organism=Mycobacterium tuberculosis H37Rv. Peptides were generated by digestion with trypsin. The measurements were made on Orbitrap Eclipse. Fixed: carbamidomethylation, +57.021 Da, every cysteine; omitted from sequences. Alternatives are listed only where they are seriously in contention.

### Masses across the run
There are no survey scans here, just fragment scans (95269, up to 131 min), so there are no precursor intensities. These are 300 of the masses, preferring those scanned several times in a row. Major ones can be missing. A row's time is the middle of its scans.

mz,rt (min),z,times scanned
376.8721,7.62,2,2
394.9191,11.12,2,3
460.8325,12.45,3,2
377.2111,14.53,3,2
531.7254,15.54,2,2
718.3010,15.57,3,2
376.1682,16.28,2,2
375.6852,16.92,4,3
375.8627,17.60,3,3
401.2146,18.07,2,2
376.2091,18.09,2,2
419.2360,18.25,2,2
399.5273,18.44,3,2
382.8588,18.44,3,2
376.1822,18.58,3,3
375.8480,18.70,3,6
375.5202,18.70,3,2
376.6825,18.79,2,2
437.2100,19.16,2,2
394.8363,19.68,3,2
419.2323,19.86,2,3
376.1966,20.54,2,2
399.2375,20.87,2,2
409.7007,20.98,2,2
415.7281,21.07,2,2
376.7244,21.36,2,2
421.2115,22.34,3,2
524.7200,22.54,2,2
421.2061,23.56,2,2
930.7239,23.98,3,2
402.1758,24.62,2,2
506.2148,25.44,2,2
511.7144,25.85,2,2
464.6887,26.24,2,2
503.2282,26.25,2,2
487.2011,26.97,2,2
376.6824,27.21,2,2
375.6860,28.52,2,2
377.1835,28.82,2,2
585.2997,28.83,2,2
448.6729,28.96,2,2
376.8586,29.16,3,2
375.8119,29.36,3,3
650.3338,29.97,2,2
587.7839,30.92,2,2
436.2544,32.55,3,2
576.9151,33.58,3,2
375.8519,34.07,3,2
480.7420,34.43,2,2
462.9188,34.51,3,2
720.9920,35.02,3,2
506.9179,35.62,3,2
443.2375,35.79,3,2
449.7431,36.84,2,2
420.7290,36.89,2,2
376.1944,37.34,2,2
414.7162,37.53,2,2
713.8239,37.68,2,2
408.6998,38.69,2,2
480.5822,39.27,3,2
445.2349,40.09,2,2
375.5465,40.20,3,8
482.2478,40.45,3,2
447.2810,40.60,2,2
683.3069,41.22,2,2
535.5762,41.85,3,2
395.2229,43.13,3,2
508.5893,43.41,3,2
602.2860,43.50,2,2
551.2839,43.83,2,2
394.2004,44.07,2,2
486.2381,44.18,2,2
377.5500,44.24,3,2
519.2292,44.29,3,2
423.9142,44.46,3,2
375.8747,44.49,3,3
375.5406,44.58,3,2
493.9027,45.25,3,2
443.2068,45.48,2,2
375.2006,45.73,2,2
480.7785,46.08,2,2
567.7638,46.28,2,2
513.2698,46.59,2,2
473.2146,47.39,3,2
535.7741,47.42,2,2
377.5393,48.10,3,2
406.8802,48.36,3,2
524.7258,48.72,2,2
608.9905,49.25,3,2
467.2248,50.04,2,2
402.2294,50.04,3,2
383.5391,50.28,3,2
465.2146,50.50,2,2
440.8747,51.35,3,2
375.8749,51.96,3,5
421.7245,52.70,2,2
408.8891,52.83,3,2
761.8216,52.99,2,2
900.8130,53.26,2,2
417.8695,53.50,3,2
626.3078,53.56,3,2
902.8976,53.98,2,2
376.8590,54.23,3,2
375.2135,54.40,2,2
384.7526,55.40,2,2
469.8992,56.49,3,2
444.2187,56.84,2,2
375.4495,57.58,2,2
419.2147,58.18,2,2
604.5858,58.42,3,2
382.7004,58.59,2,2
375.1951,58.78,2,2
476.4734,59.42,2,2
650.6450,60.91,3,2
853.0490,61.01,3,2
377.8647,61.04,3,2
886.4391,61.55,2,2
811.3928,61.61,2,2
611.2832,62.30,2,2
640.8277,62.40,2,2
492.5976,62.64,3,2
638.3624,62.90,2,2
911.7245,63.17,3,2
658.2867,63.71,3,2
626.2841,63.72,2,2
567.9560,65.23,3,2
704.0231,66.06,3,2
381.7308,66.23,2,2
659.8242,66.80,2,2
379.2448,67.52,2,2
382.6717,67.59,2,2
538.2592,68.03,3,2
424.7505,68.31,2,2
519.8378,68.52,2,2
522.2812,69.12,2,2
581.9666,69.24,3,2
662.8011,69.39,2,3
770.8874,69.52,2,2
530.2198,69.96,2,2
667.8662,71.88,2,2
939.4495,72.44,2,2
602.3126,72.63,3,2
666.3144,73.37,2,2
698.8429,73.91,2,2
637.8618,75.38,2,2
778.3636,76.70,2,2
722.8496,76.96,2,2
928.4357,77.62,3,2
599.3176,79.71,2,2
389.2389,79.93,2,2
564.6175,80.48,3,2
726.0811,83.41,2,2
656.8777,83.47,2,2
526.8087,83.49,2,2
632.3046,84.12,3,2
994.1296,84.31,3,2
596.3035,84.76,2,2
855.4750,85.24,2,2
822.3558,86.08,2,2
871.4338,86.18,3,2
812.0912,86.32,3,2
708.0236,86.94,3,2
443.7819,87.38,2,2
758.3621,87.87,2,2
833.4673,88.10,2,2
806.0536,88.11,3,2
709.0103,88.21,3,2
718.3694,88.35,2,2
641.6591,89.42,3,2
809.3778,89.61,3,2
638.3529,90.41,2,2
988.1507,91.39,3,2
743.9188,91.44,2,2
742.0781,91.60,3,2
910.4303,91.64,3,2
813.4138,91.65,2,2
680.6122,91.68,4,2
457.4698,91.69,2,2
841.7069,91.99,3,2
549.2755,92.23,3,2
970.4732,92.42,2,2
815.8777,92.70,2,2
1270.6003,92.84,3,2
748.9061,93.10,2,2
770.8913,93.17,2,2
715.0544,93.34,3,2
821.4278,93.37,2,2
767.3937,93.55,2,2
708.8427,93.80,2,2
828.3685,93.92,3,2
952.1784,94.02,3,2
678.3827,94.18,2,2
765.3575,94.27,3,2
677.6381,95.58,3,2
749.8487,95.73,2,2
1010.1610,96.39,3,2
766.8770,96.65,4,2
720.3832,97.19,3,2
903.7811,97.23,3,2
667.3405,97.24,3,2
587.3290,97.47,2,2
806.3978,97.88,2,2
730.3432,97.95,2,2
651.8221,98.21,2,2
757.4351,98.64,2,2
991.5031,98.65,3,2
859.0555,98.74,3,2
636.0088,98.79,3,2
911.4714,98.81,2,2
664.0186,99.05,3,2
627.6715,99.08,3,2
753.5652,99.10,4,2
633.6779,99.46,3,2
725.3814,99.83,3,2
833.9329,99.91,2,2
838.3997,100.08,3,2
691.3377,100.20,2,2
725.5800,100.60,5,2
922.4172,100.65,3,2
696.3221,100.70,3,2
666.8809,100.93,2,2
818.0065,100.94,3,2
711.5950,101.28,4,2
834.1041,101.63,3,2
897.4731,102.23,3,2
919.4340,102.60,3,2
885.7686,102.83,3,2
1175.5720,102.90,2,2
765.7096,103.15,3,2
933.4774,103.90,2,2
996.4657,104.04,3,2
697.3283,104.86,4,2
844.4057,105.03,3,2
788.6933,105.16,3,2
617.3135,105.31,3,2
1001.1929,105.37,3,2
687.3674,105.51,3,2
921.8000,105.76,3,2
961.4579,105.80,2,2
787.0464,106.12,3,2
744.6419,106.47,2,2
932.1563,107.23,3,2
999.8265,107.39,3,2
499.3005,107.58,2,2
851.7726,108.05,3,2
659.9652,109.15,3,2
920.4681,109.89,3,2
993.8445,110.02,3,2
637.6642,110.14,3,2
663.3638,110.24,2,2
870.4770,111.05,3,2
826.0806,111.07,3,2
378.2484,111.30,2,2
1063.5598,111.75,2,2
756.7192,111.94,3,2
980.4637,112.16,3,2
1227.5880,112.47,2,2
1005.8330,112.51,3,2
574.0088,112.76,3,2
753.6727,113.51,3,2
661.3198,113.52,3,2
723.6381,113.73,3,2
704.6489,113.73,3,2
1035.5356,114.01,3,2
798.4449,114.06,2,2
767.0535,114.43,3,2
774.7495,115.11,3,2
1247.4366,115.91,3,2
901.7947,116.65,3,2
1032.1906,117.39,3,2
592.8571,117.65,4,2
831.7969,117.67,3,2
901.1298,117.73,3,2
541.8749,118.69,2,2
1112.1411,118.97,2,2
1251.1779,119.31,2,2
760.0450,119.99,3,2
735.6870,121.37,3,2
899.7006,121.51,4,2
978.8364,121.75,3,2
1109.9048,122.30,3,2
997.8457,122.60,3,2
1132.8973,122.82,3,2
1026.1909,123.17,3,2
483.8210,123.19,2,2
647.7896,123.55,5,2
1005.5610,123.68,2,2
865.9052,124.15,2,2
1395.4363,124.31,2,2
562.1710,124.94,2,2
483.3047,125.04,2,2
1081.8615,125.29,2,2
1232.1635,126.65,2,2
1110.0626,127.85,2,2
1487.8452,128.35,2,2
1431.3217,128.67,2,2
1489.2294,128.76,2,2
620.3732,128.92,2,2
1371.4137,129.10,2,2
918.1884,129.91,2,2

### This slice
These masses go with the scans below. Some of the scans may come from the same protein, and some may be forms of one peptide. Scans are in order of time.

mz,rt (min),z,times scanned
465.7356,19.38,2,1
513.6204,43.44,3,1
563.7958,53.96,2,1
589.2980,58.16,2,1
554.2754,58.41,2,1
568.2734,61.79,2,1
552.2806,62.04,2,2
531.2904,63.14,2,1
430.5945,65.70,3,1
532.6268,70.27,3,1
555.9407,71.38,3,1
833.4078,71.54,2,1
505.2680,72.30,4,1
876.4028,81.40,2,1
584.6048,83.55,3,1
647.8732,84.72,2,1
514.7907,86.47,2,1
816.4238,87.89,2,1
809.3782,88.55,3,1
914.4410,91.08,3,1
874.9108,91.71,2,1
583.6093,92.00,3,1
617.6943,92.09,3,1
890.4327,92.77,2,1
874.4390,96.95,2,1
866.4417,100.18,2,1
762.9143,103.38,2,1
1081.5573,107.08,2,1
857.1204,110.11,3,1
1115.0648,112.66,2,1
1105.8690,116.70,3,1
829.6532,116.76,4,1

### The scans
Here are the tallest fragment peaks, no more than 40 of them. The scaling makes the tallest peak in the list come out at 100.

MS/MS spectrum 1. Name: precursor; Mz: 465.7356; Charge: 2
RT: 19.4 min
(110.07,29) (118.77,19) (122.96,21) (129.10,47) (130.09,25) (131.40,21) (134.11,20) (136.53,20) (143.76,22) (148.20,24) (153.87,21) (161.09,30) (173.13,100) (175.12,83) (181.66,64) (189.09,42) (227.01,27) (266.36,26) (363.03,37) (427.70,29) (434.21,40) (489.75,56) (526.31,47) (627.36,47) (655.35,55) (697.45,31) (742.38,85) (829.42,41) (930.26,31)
ID: TSDTTLHR
Probability correct: 99%
Assignments:
  175.12 y1
  526.31 y4
  627.36 y5
  742.38 y6
  829.42 y7
  189.09 b2
  161.09 a2
  110.07 H immonium

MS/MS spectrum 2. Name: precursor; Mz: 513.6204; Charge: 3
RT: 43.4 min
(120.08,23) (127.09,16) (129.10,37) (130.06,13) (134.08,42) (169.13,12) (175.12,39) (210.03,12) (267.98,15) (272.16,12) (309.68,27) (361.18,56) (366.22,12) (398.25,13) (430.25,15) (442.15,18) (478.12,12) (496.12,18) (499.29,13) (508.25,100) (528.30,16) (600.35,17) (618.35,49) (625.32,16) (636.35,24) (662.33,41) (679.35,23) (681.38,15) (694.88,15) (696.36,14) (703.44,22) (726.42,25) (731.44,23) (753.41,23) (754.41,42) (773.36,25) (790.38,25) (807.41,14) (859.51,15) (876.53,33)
ID: no confident match

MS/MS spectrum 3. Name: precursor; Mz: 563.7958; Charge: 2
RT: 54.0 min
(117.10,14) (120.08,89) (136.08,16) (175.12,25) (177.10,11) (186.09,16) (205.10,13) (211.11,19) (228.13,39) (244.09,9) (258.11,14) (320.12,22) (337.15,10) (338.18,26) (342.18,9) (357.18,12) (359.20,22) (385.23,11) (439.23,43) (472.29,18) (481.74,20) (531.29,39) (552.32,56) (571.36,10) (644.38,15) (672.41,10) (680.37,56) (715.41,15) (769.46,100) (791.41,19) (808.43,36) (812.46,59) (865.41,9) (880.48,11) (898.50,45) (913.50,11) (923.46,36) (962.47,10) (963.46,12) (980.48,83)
ID: ANEPAIGAIDR
Probability correct: 99%
Assignments:
  175.12 y1
  531.29 y5
  644.38 y6
  715.41 y7
  812.46 y8
  186.09 b2
Looks chimeric with: VQEPTVLPSR (2+, m/z 563.32): b2 228.13, b3 357.18, y3 359.20, y4 472.29, y5 571.36, y7 769.46, y8 898.50

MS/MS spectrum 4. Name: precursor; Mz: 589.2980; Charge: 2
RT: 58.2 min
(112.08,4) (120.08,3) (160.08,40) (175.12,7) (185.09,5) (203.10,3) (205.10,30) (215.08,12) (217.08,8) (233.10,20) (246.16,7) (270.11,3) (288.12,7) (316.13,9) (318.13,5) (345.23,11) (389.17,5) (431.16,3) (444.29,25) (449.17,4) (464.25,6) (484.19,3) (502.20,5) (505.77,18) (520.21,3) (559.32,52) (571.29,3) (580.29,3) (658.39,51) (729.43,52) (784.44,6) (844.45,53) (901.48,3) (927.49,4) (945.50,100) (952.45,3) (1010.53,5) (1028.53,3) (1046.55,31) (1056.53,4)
ID: MTTDAVDVVAR
Probability correct: 99%
Assignments:
  175.12 y1
  246.16 y2
  345.23 y3
  444.29 y4
  559.32 y5
  658.39 y6
  729.43 y7
  844.45 y8
  945.50 y9
  1046.55 y10
  233.10 b2
  449.17 b4
  520.21 b5
  927.49 y9-H2O
  464.25 y9-H2O²⁺
  1028.53 y10-H2O
  215.08 b2-H2O
  316.13 b3-H2O
  431.16 b4-H2O
  502.20 b5-H2O
  205.10 a2
  580.29 p-H2O²⁺
  185.09 TT-H2O internal
  203.10 TT internal
  217.08 TD internal
  270.11 TDA-H2O internal
  288.12 TDA internal
  318.13 TTD internal
  389.17 TTDA internal

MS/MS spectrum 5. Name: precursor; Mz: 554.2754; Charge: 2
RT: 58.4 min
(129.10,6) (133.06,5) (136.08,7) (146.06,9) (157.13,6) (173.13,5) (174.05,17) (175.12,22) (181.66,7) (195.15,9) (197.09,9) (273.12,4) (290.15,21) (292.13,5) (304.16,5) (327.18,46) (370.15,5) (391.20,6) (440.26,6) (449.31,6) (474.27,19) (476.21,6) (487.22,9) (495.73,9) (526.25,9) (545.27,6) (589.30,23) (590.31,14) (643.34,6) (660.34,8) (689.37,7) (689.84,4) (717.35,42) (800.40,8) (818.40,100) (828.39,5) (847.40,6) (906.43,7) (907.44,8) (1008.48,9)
ID: VW[+3.9949]TGADALDR
Probability correct: 90%
Assignments:
  175.12 y1
  474.27 y4
  589.30 y5
  660.34 y6
  717.35 y7
  1008.48 y9
  290.15 b2
  391.20 b3
  818.40 b8
  273.12 y2-NH3
  495.73 y9-H2O²⁺
  800.40 b8-H2O
  545.27 p-H2O²⁺
  292.13 W[+3.9949]T internal

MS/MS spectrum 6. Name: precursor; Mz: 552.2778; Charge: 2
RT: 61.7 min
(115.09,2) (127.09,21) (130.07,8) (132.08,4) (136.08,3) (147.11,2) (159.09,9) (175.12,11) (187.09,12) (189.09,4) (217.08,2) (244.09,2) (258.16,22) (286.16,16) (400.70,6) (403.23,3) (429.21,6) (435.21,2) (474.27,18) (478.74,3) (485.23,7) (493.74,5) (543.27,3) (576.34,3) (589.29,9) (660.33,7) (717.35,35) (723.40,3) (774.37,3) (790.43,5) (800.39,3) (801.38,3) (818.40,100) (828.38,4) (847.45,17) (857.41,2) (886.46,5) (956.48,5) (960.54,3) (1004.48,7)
Relative to scan 5, this peptide measures about 4.00 Da lighter. Recurring here: that scan's y1, y4, y5, y6 and y7. Moved by the same mass: scan 5's b2 to 286.16, y9 to 1004.48.
ID: VWTGADALDR
Probability correct: 99%
Assignments:
  175.12 y1
  403.23 y3
  474.27 y4
  589.29 y5
  660.33 y6
  717.35 y7
  818.40 y8
  1004.48 y9
  286.16 b2
  800.39 y8-H2O
  801.38 y8-NH3
  400.70 y8-H2O²⁺
  493.74 y9-H2O²⁺
  258.16 a2
  543.27 p-H2O²⁺
  244.09 GAD internal
  159.09 W immonium

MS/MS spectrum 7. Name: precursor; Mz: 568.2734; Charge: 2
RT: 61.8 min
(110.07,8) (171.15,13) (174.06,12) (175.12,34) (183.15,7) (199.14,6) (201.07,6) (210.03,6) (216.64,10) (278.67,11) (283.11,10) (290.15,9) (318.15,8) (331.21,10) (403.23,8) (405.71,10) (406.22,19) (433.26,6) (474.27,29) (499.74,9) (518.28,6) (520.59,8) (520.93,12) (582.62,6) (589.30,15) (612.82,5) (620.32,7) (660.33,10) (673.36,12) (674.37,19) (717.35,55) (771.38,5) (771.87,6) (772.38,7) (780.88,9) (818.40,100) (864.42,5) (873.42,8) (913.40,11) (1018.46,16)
Compared with scan 6, this peptide measures about 31.99 Da heavier. Shared peaks include scan 6's y1, y3, y4, y5, y6, y7 and y8. Moved by the same mass: scan 6's b2 to 318.15.
ID: VW[+31.9898]TGADALDR
Probability correct: 90%
Assignments:
  175.12 y1
  290.15 y2
  403.23 y3
  474.27 y4
  589.30 y5
  660.33 y6
  717.35 y7
  818.40 y8
  318.15 b2
  1018.46 y9-H2O

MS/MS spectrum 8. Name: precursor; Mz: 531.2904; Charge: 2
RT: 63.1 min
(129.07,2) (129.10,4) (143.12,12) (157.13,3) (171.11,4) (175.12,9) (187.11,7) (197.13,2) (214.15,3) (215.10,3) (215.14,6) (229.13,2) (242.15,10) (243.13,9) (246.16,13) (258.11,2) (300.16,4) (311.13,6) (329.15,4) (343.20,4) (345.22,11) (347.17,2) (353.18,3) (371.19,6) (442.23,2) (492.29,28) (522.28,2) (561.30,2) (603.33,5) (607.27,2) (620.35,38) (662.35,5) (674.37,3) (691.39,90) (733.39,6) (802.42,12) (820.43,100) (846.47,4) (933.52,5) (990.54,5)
ID: AGIEAQFVAR
Probability correct: 99%
Assignments:
  175.12 y1
  246.16 y2
  345.22 y3
  492.29 y4
  620.35 y5
  691.39 y6
  820.43 y7
  933.52 y8
  990.54 y9
  129.07 b2
  242.15 b3
  371.19 b4
  442.23 b5
  229.13 y2-NH3
  603.33 y5-NH3
  674.37 y6-NH3
  802.42 y7-H2O
  353.18 b4-H2O
  214.15 a3
  343.20 a4
  522.28 p-H2O²⁺
  143.12 GI-CO internal
  171.11 GI internal
  215.14 IE-CO internal
  243.13 IE internal
  300.16 GIE internal
  311.13 EAQ-H2O internal
  329.15 EAQ internal
  347.17 AQF internal

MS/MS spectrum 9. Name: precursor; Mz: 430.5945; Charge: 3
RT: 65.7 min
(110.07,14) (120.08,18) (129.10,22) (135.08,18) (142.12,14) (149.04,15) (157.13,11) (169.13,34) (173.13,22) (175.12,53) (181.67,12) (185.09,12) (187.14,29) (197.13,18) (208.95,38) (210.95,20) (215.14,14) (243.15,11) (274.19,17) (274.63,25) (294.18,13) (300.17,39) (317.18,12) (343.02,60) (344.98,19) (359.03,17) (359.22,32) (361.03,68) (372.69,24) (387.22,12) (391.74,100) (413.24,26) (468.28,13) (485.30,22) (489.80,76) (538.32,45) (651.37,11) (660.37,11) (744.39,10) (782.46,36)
ID: LTPPVPSIPGRR
Probability correct: 90%
Assignments:
  175.12 y1
  485.30 y4
  243.15 y4²⁺
  782.46 y7
  391.74 y7²⁺
  489.80 y9²⁺
  538.32 y10²⁺
  359.22 y10³⁺
  215.14 b2
  197.13 b2-H2O
  294.18 b3-H2O
  187.14 a2
  185.09 PS internal

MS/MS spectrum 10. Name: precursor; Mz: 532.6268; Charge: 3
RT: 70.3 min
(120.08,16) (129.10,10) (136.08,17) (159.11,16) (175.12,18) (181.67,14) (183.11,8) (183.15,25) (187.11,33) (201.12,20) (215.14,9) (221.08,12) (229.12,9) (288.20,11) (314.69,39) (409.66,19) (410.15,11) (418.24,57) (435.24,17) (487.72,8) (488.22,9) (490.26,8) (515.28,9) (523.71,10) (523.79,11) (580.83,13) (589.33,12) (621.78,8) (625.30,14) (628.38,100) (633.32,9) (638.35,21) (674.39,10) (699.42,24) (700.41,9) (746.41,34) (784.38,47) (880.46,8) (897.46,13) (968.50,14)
ID: YNIHANALAPIAATR
Probability correct: 90%
Assignments:
  175.12 y1
  418.24 y4
  628.38 y6
  314.69 y6²⁺
  699.42 y7
  784.38 b7
  897.46 b8
  968.50 b9
  136.08 Y immonium

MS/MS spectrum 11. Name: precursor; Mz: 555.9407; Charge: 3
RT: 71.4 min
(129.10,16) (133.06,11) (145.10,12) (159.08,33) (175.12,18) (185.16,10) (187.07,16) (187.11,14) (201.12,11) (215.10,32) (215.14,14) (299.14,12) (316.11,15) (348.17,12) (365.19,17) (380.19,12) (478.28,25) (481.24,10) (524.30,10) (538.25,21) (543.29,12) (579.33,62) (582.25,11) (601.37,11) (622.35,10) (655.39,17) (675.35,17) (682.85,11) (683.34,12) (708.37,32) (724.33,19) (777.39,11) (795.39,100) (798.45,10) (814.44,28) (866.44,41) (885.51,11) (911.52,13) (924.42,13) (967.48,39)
ID: VDSPGGSVTASETIW[+3.9949]R
Probability correct: 90%
Assignments:
  175.12 y1
  365.19 y2
  478.28 y3
  579.33 y4
  708.37 y5
  795.39 y6
  866.44 y7
  967.48 y8
  682.85 y13²⁺
  215.10 b2
  348.17 y2-NH3
  777.39 y6-H2O
  582.25 b7-H2O
  187.11 a2
  159.08 AS internal
  201.12 VT internal
  215.14 TI internal
  299.14 SPGG internal

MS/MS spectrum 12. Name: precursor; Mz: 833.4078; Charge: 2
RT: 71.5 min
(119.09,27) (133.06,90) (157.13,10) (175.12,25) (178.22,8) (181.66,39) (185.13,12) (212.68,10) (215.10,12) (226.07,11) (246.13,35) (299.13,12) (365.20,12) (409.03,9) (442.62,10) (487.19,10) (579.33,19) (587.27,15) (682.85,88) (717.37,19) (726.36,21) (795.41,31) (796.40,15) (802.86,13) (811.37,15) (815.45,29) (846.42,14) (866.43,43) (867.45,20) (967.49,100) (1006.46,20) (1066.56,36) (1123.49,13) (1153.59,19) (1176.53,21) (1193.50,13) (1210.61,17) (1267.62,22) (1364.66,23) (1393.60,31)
The same neutral mass as scan 11, at another charge and at about the same time. Recurring here: that scan's b2, y1, y2, y4, y6, y7, y8 and y13²⁺.
ID: VDSPGGSVTASETIW[+3.9949]R
Probability correct: 90%
Assignments:
  175.12 y1
  365.20 y2
  579.33 y4
  795.41 y6
  866.43 y7
  967.49 y8
  1066.56 y9
  1153.59 y10
  1210.61 y11
  1267.62 y12
  1364.66 y13
  682.85 y13²⁺
  726.36 y14²⁺
  215.10 b2
  717.37 y14-H2O²⁺

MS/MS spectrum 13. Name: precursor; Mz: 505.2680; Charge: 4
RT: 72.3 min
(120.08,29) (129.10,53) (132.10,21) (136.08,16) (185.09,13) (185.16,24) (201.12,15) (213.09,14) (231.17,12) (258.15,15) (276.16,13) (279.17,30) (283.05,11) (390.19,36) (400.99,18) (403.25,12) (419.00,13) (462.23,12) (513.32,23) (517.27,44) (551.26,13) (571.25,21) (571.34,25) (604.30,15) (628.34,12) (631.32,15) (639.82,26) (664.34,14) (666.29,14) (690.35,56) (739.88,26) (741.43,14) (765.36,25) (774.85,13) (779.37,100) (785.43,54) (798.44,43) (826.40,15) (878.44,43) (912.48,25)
ID: unknown
A peptide near this m/z would explain some peaks: RVFPAVDVNPSGTR (3+, m/z 505.61): b3 403.25, y5 517.27, b5 571.34, y6 631.32, b7 785.43

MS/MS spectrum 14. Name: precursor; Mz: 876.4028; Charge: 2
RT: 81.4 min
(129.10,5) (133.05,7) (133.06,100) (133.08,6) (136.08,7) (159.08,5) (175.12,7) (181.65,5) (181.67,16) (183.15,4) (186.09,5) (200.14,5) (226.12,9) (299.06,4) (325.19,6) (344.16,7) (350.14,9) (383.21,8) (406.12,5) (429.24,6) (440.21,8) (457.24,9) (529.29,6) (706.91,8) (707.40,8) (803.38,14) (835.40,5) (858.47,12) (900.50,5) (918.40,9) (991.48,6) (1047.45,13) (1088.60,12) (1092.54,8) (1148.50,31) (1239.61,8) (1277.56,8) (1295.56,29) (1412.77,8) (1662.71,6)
ID: SAANLFTEDGFTDAHR
Probability correct: 99%
Assignments:
  175.12 y1
  383.21 y3
  803.38 y7
  918.40 y8
  1047.45 y9
  1148.50 y10
  1295.56 y11
  159.08 b2
  344.16 b4
  457.24 b5
  1277.56 y11-H2O
  440.21 b5-NH3

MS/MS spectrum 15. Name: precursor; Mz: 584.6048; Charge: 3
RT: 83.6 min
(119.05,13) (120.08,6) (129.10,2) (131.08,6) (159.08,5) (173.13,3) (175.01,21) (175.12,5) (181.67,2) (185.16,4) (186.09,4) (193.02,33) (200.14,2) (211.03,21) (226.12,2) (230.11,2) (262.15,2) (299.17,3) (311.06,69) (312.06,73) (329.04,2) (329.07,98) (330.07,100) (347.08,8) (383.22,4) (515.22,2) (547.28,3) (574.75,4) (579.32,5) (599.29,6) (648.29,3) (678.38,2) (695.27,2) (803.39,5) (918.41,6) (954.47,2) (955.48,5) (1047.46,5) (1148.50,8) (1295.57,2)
The same neutral mass as scan 14, at another charge, but 2 min later. Shared peaks include that scan's b2, y1, y3, y7, y8, y9, y10 and y11.
ID: SAANLFTEDGFTDAHR
Probability correct: 90%
Assignments:
  175.12 y1
  383.22 y3
  599.29 y5
  803.39 y7
  918.41 y8
  1047.46 y9
  1148.50 y10
  574.75 y10²⁺
  1295.57 y11
  648.29 y11²⁺
  159.08 b2
  230.11 b3
  515.22 y9-H2O²⁺
  131.08 a2
  120.08 F immonium

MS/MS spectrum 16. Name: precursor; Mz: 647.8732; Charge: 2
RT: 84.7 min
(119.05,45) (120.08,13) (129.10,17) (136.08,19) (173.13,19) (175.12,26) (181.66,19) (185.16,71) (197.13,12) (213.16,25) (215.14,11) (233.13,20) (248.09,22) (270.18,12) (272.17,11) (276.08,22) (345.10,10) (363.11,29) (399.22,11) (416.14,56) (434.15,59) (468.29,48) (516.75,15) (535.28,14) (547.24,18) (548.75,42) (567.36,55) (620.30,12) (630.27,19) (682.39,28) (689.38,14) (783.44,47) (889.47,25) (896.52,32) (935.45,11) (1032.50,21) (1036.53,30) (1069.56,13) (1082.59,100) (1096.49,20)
ID: LVGELTDVPVPR
Probability correct: 99%
Assignments:
  175.12 y1
  272.17 y2
  468.29 y4
  567.36 y5
  682.39 y6
  783.44 y7
  896.52 y8
  1082.59 y10
  213.16 b2
  270.18 b3
  399.22 b4
  185.16 a2
  197.13 VP internal
  215.14 LT internal

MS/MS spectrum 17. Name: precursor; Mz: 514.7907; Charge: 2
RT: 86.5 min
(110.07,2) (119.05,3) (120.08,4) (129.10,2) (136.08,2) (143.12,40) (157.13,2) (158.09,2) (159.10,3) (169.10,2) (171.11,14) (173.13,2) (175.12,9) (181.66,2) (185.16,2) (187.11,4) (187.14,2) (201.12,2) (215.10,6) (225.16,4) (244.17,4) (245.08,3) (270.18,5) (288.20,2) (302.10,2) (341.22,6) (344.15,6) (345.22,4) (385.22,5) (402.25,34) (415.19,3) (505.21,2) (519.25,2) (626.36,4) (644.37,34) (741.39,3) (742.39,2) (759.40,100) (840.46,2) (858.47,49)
ID: GLVDELGGLR
Probability correct: 99%
Assignments:
  175.12 y1
  288.20 y2
  345.22 y3
  402.25 y4
  644.37 y6
  759.40 y7
  858.47 y8
  171.11 b2
  270.18 b3
  158.09 y1-NH3
  385.22 y4-NH3
  626.36 y6-H2O
  741.39 y7-H2O
  840.46 y8-H2O
  143.12 a2
  187.11 VD-CO internal
  215.10 VD internal
  245.08 DE internal
  341.22 LGGL internal
  344.15 VDE internal
  415.19 DELG internal

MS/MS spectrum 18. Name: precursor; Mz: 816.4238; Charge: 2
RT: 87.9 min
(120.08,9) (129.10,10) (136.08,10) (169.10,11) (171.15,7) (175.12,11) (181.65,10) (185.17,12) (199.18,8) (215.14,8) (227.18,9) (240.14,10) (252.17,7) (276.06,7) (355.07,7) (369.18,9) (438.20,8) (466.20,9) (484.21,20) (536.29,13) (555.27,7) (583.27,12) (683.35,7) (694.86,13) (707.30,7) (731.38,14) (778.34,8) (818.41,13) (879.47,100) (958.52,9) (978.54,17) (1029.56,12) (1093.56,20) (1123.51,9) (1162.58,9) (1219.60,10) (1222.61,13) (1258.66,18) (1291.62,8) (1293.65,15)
ID: VAPAAEDVPVFPTYR
Probability correct: 99%
Assignments:
  175.12 y1
  536.29 y4
  683.35 y5
  879.47 y7
  978.54 y8
  1093.56 y9
  1222.61 y10
  1293.65 y11
  731.38 y13²⁺
  169.10 AP internal
  240.14 APA internal
  369.18 PAAE internal
  484.21 PAAED internal
  583.27 PAAEDV internal
  120.08 F immonium
  136.08 Y immonium

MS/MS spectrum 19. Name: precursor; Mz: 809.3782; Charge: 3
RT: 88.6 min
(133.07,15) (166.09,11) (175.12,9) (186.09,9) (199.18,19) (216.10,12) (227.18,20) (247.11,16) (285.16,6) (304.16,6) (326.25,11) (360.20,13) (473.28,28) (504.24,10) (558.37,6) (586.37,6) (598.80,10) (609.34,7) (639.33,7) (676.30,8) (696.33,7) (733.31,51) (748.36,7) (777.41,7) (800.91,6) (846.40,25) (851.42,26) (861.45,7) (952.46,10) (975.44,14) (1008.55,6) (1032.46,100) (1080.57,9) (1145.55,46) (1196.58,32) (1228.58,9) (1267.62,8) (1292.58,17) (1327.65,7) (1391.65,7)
ID: TNANADAWSIDAPFTPDQQAHR
Probability correct: 90%
Assignments:
  175.12 y1
  639.33 y5
  851.42 y7
  952.46 y8
  1196.58 y10
  598.80 y10²⁺
  1267.62 y11
  748.36 y13²⁺
  216.10 b2
Looks chimeric with: LIVM[+15.9949]IGEIGGDAEER (2+, m/z 809.41): b2 227.18, y2 304.16, b3 326.25, b4 473.28, y4 504.24, b5 586.37, y6 676.30, y7 733.31, y8 846.40, y9 975.44, y10 1032.46, y11 1145.55, y12 1292.58, y13 1391.65

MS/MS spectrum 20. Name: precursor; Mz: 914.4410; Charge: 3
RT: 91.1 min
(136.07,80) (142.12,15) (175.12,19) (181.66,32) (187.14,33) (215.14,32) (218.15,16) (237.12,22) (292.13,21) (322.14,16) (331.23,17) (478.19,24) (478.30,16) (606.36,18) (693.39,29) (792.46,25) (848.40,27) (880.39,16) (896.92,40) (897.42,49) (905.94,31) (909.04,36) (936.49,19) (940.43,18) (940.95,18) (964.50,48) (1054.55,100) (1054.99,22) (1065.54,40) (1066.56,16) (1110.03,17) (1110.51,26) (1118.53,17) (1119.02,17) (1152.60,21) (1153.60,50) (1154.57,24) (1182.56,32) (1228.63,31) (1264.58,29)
ID: LTYGAQDLSPHDSGAYTGDVSGAFLAK
Probability correct: 99%
Assignments:
  218.15 y2
  331.23 y3
  478.30 y4
  606.36 y6
  693.39 y7
  792.46 y8
  964.50 y10
  1228.63 y12
  848.40 y17²⁺
  896.92 y18²⁺
  1118.53 y22²⁺
  1182.56 y24²⁺
  215.14 b2
  187.14 a2
  292.13 YGA internal
  136.07 Y immonium
  897.42 y18²⁺ isotope

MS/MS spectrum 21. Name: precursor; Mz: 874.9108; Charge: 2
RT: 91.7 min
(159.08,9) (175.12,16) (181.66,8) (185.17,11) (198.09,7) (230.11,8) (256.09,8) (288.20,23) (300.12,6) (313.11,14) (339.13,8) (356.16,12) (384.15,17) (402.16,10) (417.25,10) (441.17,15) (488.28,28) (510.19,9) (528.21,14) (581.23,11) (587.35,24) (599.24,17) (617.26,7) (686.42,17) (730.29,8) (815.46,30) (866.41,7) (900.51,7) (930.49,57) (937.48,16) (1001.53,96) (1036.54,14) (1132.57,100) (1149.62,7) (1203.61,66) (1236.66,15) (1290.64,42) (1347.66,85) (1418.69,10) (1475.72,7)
ID: DGTGAGSAMADEVVAEIR
Probability correct: 99%
Assignments:
  175.12 y1
  288.20 y2
  417.25 y3
  488.28 y4
  587.35 y5
  686.42 y6
  815.46 y7
  930.49 y8
  1001.53 y9
  1132.57 y10
  1203.61 y11
  1290.64 y12
  1347.66 y13
  1418.69 y14
  1475.72 y15
  402.16 b5
  617.26 b8
  256.09 b3-H2O
  313.11 b4-H2O
  384.15 b5-H2O
  441.17 b6-H2O
  528.21 b7-H2O
  599.24 b8-H2O
  730.29 b9-H2O
  159.08 GT internal
  230.11 TGA internal

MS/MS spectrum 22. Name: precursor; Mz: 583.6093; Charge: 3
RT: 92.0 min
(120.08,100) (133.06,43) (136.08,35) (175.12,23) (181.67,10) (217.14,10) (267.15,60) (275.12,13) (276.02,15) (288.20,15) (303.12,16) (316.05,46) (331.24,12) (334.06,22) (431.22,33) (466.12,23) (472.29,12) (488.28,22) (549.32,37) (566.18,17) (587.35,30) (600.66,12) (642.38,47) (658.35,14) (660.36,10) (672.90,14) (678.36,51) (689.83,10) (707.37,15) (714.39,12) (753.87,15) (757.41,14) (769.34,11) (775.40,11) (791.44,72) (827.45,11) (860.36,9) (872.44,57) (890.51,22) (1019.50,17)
Same neutral mass as scan 21, at another charge and at about the same time. Shared peaks include that scan's y1, y2, y4 and y5.
ID: DGTGAGSAMADEVVAEIR
Probability correct: 60%
Assignments:
  175.12 y1
  288.20 y2
  488.28 y4
  587.35 y5

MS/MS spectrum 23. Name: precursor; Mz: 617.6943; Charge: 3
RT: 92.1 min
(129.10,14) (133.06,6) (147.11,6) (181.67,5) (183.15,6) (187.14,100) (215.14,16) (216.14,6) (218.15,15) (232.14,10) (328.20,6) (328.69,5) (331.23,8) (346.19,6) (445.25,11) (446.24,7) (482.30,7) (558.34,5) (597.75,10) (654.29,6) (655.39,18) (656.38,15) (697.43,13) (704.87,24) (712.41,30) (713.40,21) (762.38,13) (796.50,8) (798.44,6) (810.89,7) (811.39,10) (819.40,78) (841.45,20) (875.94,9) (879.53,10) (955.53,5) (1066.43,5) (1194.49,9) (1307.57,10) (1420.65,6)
ID: SKPTIAVVTLEGPIVNGR
Probability correct: 99%
Assignments:
  232.14 y2
  346.19 y3
  445.25 y4
  558.34 y5
  655.39 y6
  328.20 y6²⁺
  712.41 y7
  841.45 y8
  216.14 b2
  697.43 b7
  796.50 b8
  879.53 b9-H2O
  482.30 PTIAV internal

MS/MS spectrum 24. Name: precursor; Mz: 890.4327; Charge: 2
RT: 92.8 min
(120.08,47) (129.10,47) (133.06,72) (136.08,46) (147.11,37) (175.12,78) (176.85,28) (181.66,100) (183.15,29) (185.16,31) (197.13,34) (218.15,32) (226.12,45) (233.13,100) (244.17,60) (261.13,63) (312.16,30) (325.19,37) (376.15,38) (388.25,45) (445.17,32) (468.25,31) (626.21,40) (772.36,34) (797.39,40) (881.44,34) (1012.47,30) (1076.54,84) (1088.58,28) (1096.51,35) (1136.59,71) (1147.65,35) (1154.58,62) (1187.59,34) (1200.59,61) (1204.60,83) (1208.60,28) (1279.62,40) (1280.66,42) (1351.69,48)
ID: M[+15.9949]LDSLQDQVW[+31.9898]QAVAK
Probability correct: 85%
Assignments:
  147.11 y1
  218.15 y2
  388.25 y4
  1076.54 y9
  1204.60 y10
  261.13 b2
  376.15 b3
  129.10 y1-H2O
  197.13 b2-CH4SO
  445.17 b4-H2O
  233.13 a2
  881.44 p-H2O²⁺

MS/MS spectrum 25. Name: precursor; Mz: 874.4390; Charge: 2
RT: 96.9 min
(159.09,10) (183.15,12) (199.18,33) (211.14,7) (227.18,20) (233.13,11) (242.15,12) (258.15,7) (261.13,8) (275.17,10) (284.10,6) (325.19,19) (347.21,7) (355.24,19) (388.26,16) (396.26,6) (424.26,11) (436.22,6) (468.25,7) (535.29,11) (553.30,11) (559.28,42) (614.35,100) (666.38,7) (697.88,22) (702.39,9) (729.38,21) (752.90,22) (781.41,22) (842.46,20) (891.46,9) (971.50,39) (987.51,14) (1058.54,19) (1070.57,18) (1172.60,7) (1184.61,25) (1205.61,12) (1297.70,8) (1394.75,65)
Compared with scan 24, this peptide measures about 31.99 Da lighter. Recurring here: scan 24's b2 and y4. Moved by the same mass: that scan's y10 to 1172.60.
ID: M[+15.9949]LDSLQDQVWQAVAK
Probability correct: 90%
Assignments:
  388.26 y4
  702.39 y6
  1172.60 y10
  261.13 b2
  233.13 a2
  159.09 W immonium
Looks chimeric with: WNDQFALSLDPDTAR (2+, m/z 874.92): y3 347.21, y5 559.28, y9 987.51, y10 1058.54, y11 1205.61

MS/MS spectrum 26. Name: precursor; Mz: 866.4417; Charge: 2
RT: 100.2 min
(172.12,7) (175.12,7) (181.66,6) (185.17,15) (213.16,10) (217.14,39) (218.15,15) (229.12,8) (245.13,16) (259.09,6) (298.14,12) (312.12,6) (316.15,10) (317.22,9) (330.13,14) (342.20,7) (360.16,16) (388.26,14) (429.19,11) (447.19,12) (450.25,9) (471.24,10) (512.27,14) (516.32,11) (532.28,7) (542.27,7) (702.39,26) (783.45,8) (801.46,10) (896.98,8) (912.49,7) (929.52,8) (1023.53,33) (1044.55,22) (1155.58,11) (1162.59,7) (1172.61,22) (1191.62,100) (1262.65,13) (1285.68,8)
Relative to scan 25, this peptide measures about 15.99 Da lighter. The peaks in common include scan 25's y4, y6 and y10. Shifted by that mass: scan 25's b2 to 245.13.
ID: MLDSLQDQVWQAVAK
Probability correct: 99%
Assignments:
  218.15 y2
  317.22 y3
  388.26 y4
  516.32 y5
  702.39 y6
  801.46 y7
  929.52 y8
  1044.55 y9
  1172.61 y10
  1285.68 y11
  245.13 b2
  360.16 b3
  447.19 b4
  912.49 y8-NH3
  1155.58 y10-NH3
  217.14 a2
  229.12 LD internal
  298.14 LDS-H2O internal
  316.15 LDS internal
  542.27 QVWQ internal

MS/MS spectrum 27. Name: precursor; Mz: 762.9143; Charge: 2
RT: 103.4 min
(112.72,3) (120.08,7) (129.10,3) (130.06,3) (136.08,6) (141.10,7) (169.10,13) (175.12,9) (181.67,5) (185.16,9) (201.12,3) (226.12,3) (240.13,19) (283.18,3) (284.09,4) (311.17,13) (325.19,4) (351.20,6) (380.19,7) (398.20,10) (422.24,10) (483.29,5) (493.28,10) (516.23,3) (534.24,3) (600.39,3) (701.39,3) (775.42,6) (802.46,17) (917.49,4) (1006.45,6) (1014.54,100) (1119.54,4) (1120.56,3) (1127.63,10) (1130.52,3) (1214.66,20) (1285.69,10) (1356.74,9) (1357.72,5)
ID: PAAASLPDAMGALLAR
Probability correct: 99%
Assignments:
  175.12 y1
  600.39 y6
  802.46 y8
  917.49 y9
  1014.54 y10
  1127.63 y11
  1214.66 y12
  1285.69 y13
  1356.74 y14
  169.10 b2
  240.13 b3
  311.17 b4
  398.20 b5
  380.19 b5-H2O
  493.28 b6-H2O
  141.10 a2
  283.18 a4
  201.12 SL internal

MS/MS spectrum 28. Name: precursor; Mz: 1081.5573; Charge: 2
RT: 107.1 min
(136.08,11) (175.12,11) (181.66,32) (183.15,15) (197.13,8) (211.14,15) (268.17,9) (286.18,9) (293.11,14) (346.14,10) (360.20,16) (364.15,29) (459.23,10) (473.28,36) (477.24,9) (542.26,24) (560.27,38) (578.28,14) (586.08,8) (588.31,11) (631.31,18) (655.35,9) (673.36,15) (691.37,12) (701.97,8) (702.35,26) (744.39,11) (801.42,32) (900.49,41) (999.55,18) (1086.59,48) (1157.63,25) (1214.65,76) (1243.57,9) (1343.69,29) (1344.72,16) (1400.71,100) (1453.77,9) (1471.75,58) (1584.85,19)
ID: EYALTLAGEGASVVVNDLGGAR
Probability correct: 99%
Assignments:
  175.12 y1
  360.20 y4
  473.28 y5
  588.31 y6
  702.35 y7
  801.42 y8
  900.49 y9
  999.55 y10
  1086.59 y11
  1157.63 y12
  1214.65 y13
  1343.69 y14
  1400.71 y15
  1471.75 y16
  293.11 b2
  364.15 b3
  477.24 b4
  578.28 b5
  691.37 b6
  346.14 b3-H2O
  459.23 b4-H2O
  560.27 b5-H2O
  673.36 b6-H2O
  744.39 b7-H2O
  268.17 ALT-H2O internal
  286.18 ALT internal
  136.08 Y immonium

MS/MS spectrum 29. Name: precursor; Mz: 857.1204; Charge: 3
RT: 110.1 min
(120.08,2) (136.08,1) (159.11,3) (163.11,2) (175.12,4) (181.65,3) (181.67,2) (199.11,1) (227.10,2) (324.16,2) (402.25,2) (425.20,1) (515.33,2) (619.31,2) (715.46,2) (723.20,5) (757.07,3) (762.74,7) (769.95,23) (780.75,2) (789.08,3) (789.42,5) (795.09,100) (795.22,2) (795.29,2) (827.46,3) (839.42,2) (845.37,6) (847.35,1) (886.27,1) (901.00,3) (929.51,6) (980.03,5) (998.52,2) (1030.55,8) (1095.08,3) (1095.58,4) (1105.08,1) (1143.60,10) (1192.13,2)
ID: SVPPETTGFDPLTVLTGGGRPMALR
Probability correct: 90%
Assignments:
  175.12 y1
  769.95 y15²⁺
  827.46 y16²⁺
  901.00 y17²⁺
  929.51 y18²⁺
  980.03 y19²⁺
  1030.55 y20²⁺
  1095.08 y21²⁺
  1143.60 y22²⁺
  762.74 y22³⁺
  1192.13 y23²⁺
  795.09 y23³⁺
  998.52 y10-NH3
  159.11 a2
  324.16 PPE internal
  425.20 PPET internal
  120.08 F immonium
  1095.58 y21²⁺ isotope

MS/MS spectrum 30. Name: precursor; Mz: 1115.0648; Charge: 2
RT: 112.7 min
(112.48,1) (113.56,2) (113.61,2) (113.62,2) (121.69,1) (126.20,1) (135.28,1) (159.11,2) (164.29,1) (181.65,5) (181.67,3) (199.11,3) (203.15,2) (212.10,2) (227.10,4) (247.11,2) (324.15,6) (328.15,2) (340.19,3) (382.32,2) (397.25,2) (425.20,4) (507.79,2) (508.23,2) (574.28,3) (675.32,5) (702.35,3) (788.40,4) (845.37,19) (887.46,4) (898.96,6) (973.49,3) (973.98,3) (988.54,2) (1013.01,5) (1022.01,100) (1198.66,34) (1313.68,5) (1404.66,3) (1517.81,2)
ID: SVPPETTGFDPLTVLTGGGRPM
Probability correct: 90%
Assignments:
  247.11 y2
  574.28 y6
  675.32 y7
  788.40 y8
  887.46 y9
  988.54 y10
  1198.66 y12
  1313.68 y13
  973.49 y19²⁺
  1022.01 y20²⁺
  1013.01 y20-H2O²⁺
  159.11 a2
  199.11 PE-CO internal
  227.10 PE internal
  324.15 PPE internal
  328.15 PET internal

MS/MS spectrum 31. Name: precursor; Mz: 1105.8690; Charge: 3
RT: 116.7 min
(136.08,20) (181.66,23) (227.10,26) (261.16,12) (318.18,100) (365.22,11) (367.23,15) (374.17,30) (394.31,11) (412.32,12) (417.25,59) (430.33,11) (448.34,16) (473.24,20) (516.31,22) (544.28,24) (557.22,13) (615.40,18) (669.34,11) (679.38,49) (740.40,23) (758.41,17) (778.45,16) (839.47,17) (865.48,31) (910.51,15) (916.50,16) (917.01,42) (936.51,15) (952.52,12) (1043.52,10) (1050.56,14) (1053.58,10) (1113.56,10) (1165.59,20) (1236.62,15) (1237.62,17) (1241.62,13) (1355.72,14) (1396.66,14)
ID: LTPEFVAPVVAYLCTEECADNASVYVVGGGK
Probability correct: 90%
Assignments:
  261.16 y3
  318.18 y4
  417.25 y5
  516.31 y6
  679.38 y7
  778.45 y8
  865.48 y9
  936.51 y10
  1050.56 y11
  1165.59 y12
  1236.62 y13
  1396.66 y14
  758.41 b7
  740.40 b7-H2O
  227.10 PE internal
  367.23 VAPV internal
  374.17 PEF internal
  473.24 PEFV internal
  544.28 PEFVA internal
  136.08 Y immonium
  1237.62 y13 isotope

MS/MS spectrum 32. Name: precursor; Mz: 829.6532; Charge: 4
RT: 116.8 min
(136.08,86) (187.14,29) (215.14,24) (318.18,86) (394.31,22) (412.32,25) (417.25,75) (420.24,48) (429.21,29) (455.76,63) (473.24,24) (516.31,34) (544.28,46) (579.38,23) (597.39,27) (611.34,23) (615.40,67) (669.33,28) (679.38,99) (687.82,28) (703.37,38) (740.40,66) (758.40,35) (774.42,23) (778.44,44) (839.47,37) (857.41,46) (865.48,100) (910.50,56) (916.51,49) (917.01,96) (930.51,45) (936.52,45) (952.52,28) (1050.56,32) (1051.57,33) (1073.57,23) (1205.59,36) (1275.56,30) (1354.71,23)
Same neutral mass as scan 31, at another charge and at about the same time. Shared peaks include that scan's y4, y5, y6, y7, y8, y9, y10 and y11.
ID: LTPEFVAPVVAYLCTEECADNASVYVVGGGK
Probability correct: 90%
Assignments:
  318.18 y4
  417.25 y5
  516.31 y6
  679.38 y7
  778.44 y8
  865.48 y9
  936.52 y10
  1050.56 y11
  215.14 b2
  758.40 b7
  740.40 b7-H2O
  187.14 a2
  544.28 PEFVA internal
  136.08 Y immonium
  1051.57 y11 isotope
Looks chimeric with: GPLTDAEIEMM[+15.9949]AVALVGAGEAVATR (3+, m/z 830.09): y7 703.37, y8 774.42, y10 930.51, b12 1275.56

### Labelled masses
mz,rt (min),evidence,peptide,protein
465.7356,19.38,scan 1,TSDTTLHR,Rv3168
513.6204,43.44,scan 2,unassigned,-
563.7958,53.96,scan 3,ANEPAIGAIDR,Rv3168
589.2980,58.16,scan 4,MTTDAVDVVAR,sppA
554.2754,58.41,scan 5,VW[+3.9949]TGADALDR,sppA
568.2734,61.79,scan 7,VW[+31.9898]TGADALDR,sppA
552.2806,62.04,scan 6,VWTGADALDR,sppA
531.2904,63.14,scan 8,AGIEAQFVAR,sppA
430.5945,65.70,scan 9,LTPPVPSIPGRR,sppA
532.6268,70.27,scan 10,YNIHANALAPIAATR,Rv0148
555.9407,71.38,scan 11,VDSPGGSVTASETIW[+3.9949]R,sppA
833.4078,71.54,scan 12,VDSPGGSVTASETIW[+3.9949]R,sppA
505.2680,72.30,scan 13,unassigned,-
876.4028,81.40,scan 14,SAANLFTEDGFTDAHR,sppA
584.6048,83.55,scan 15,SAANLFTEDGFTDAHR,sppA
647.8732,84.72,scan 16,LVGELTDVPVPR,Rv3168
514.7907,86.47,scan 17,GLVDELGGLR,sppA
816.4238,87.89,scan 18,VAPAAEDVPVFPTYR,Rv3168
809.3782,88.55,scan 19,TNANADAWSIDAPFTPDQQAHR,sppA
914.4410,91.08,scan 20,LTYGAQDLSPHDSGAYTGDVSGAFLAK,tpiA
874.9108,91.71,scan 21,DGTGAGSAMADEVVAEIR,Rv0148
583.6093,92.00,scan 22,DGTGAGSAMADEVVAEIR (uncertain),"Rv0148, if the peptide is right"
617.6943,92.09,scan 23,SKPTIAVVTLEGPIVNGR,sppA
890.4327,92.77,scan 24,M[+15.9949]LDSLQDQVW[+31.9898]QAVAK,sppA
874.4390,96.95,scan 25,M[+15.9949]LDSLQDQVWQAVAK,sppA
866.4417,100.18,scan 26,MLDSLQDQVWQAVAK,sppA
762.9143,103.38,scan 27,PAAASLPDAMGALLAR,sppA
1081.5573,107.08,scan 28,EYALTLAGEGASVVVNDLGGAR,Rv0148
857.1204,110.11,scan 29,SVPPETTGFDPLTVLTGGGRPMALR,sppA
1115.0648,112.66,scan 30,SVPPETTGFDPLTVLTGGGRPM,sppA
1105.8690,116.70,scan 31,LTPEFVAPVVAYLCTEECADNASVYVVGGGK,Rv0148
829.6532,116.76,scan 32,LTPEFVAPVVAYLCTEECADNASVYVVGGGK,Rv0148

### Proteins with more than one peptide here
- Scans 1, 3, 16 and 18: 4 peptides of Putative aminoglycoside phosphotransferase (Rv3168, P9WI99). These scans cover residues 2-12, 80-94, 104-115 and 194-201 of its 378 residues.
- Scans 4, 5, 6, 7, 8, 9, 11, 12, 14, 15, 17, 19, 23, 24, 25, 26, 27, 29 and 30: 13 peptides of Possible protease IV SppA (Endopeptidase IV) (Signal peptide peptidase) (sppA, P95072). These scans cover residues 64-88, 185-194, 199-214, 220-234, 316-345, 383-398, 468-489, 510-520, 523-542 and 582-597 of its 623 residues.
- Scans 10, 21, 28, 31 and 32: 4 peptides of Putative short-chain type dehydrogenase/reductase Rv0148 (Rv0148, P96825). These scans cover residues 21-60, 185-199 and 213-243 of its 286 residues. Scan 22 may belong here too.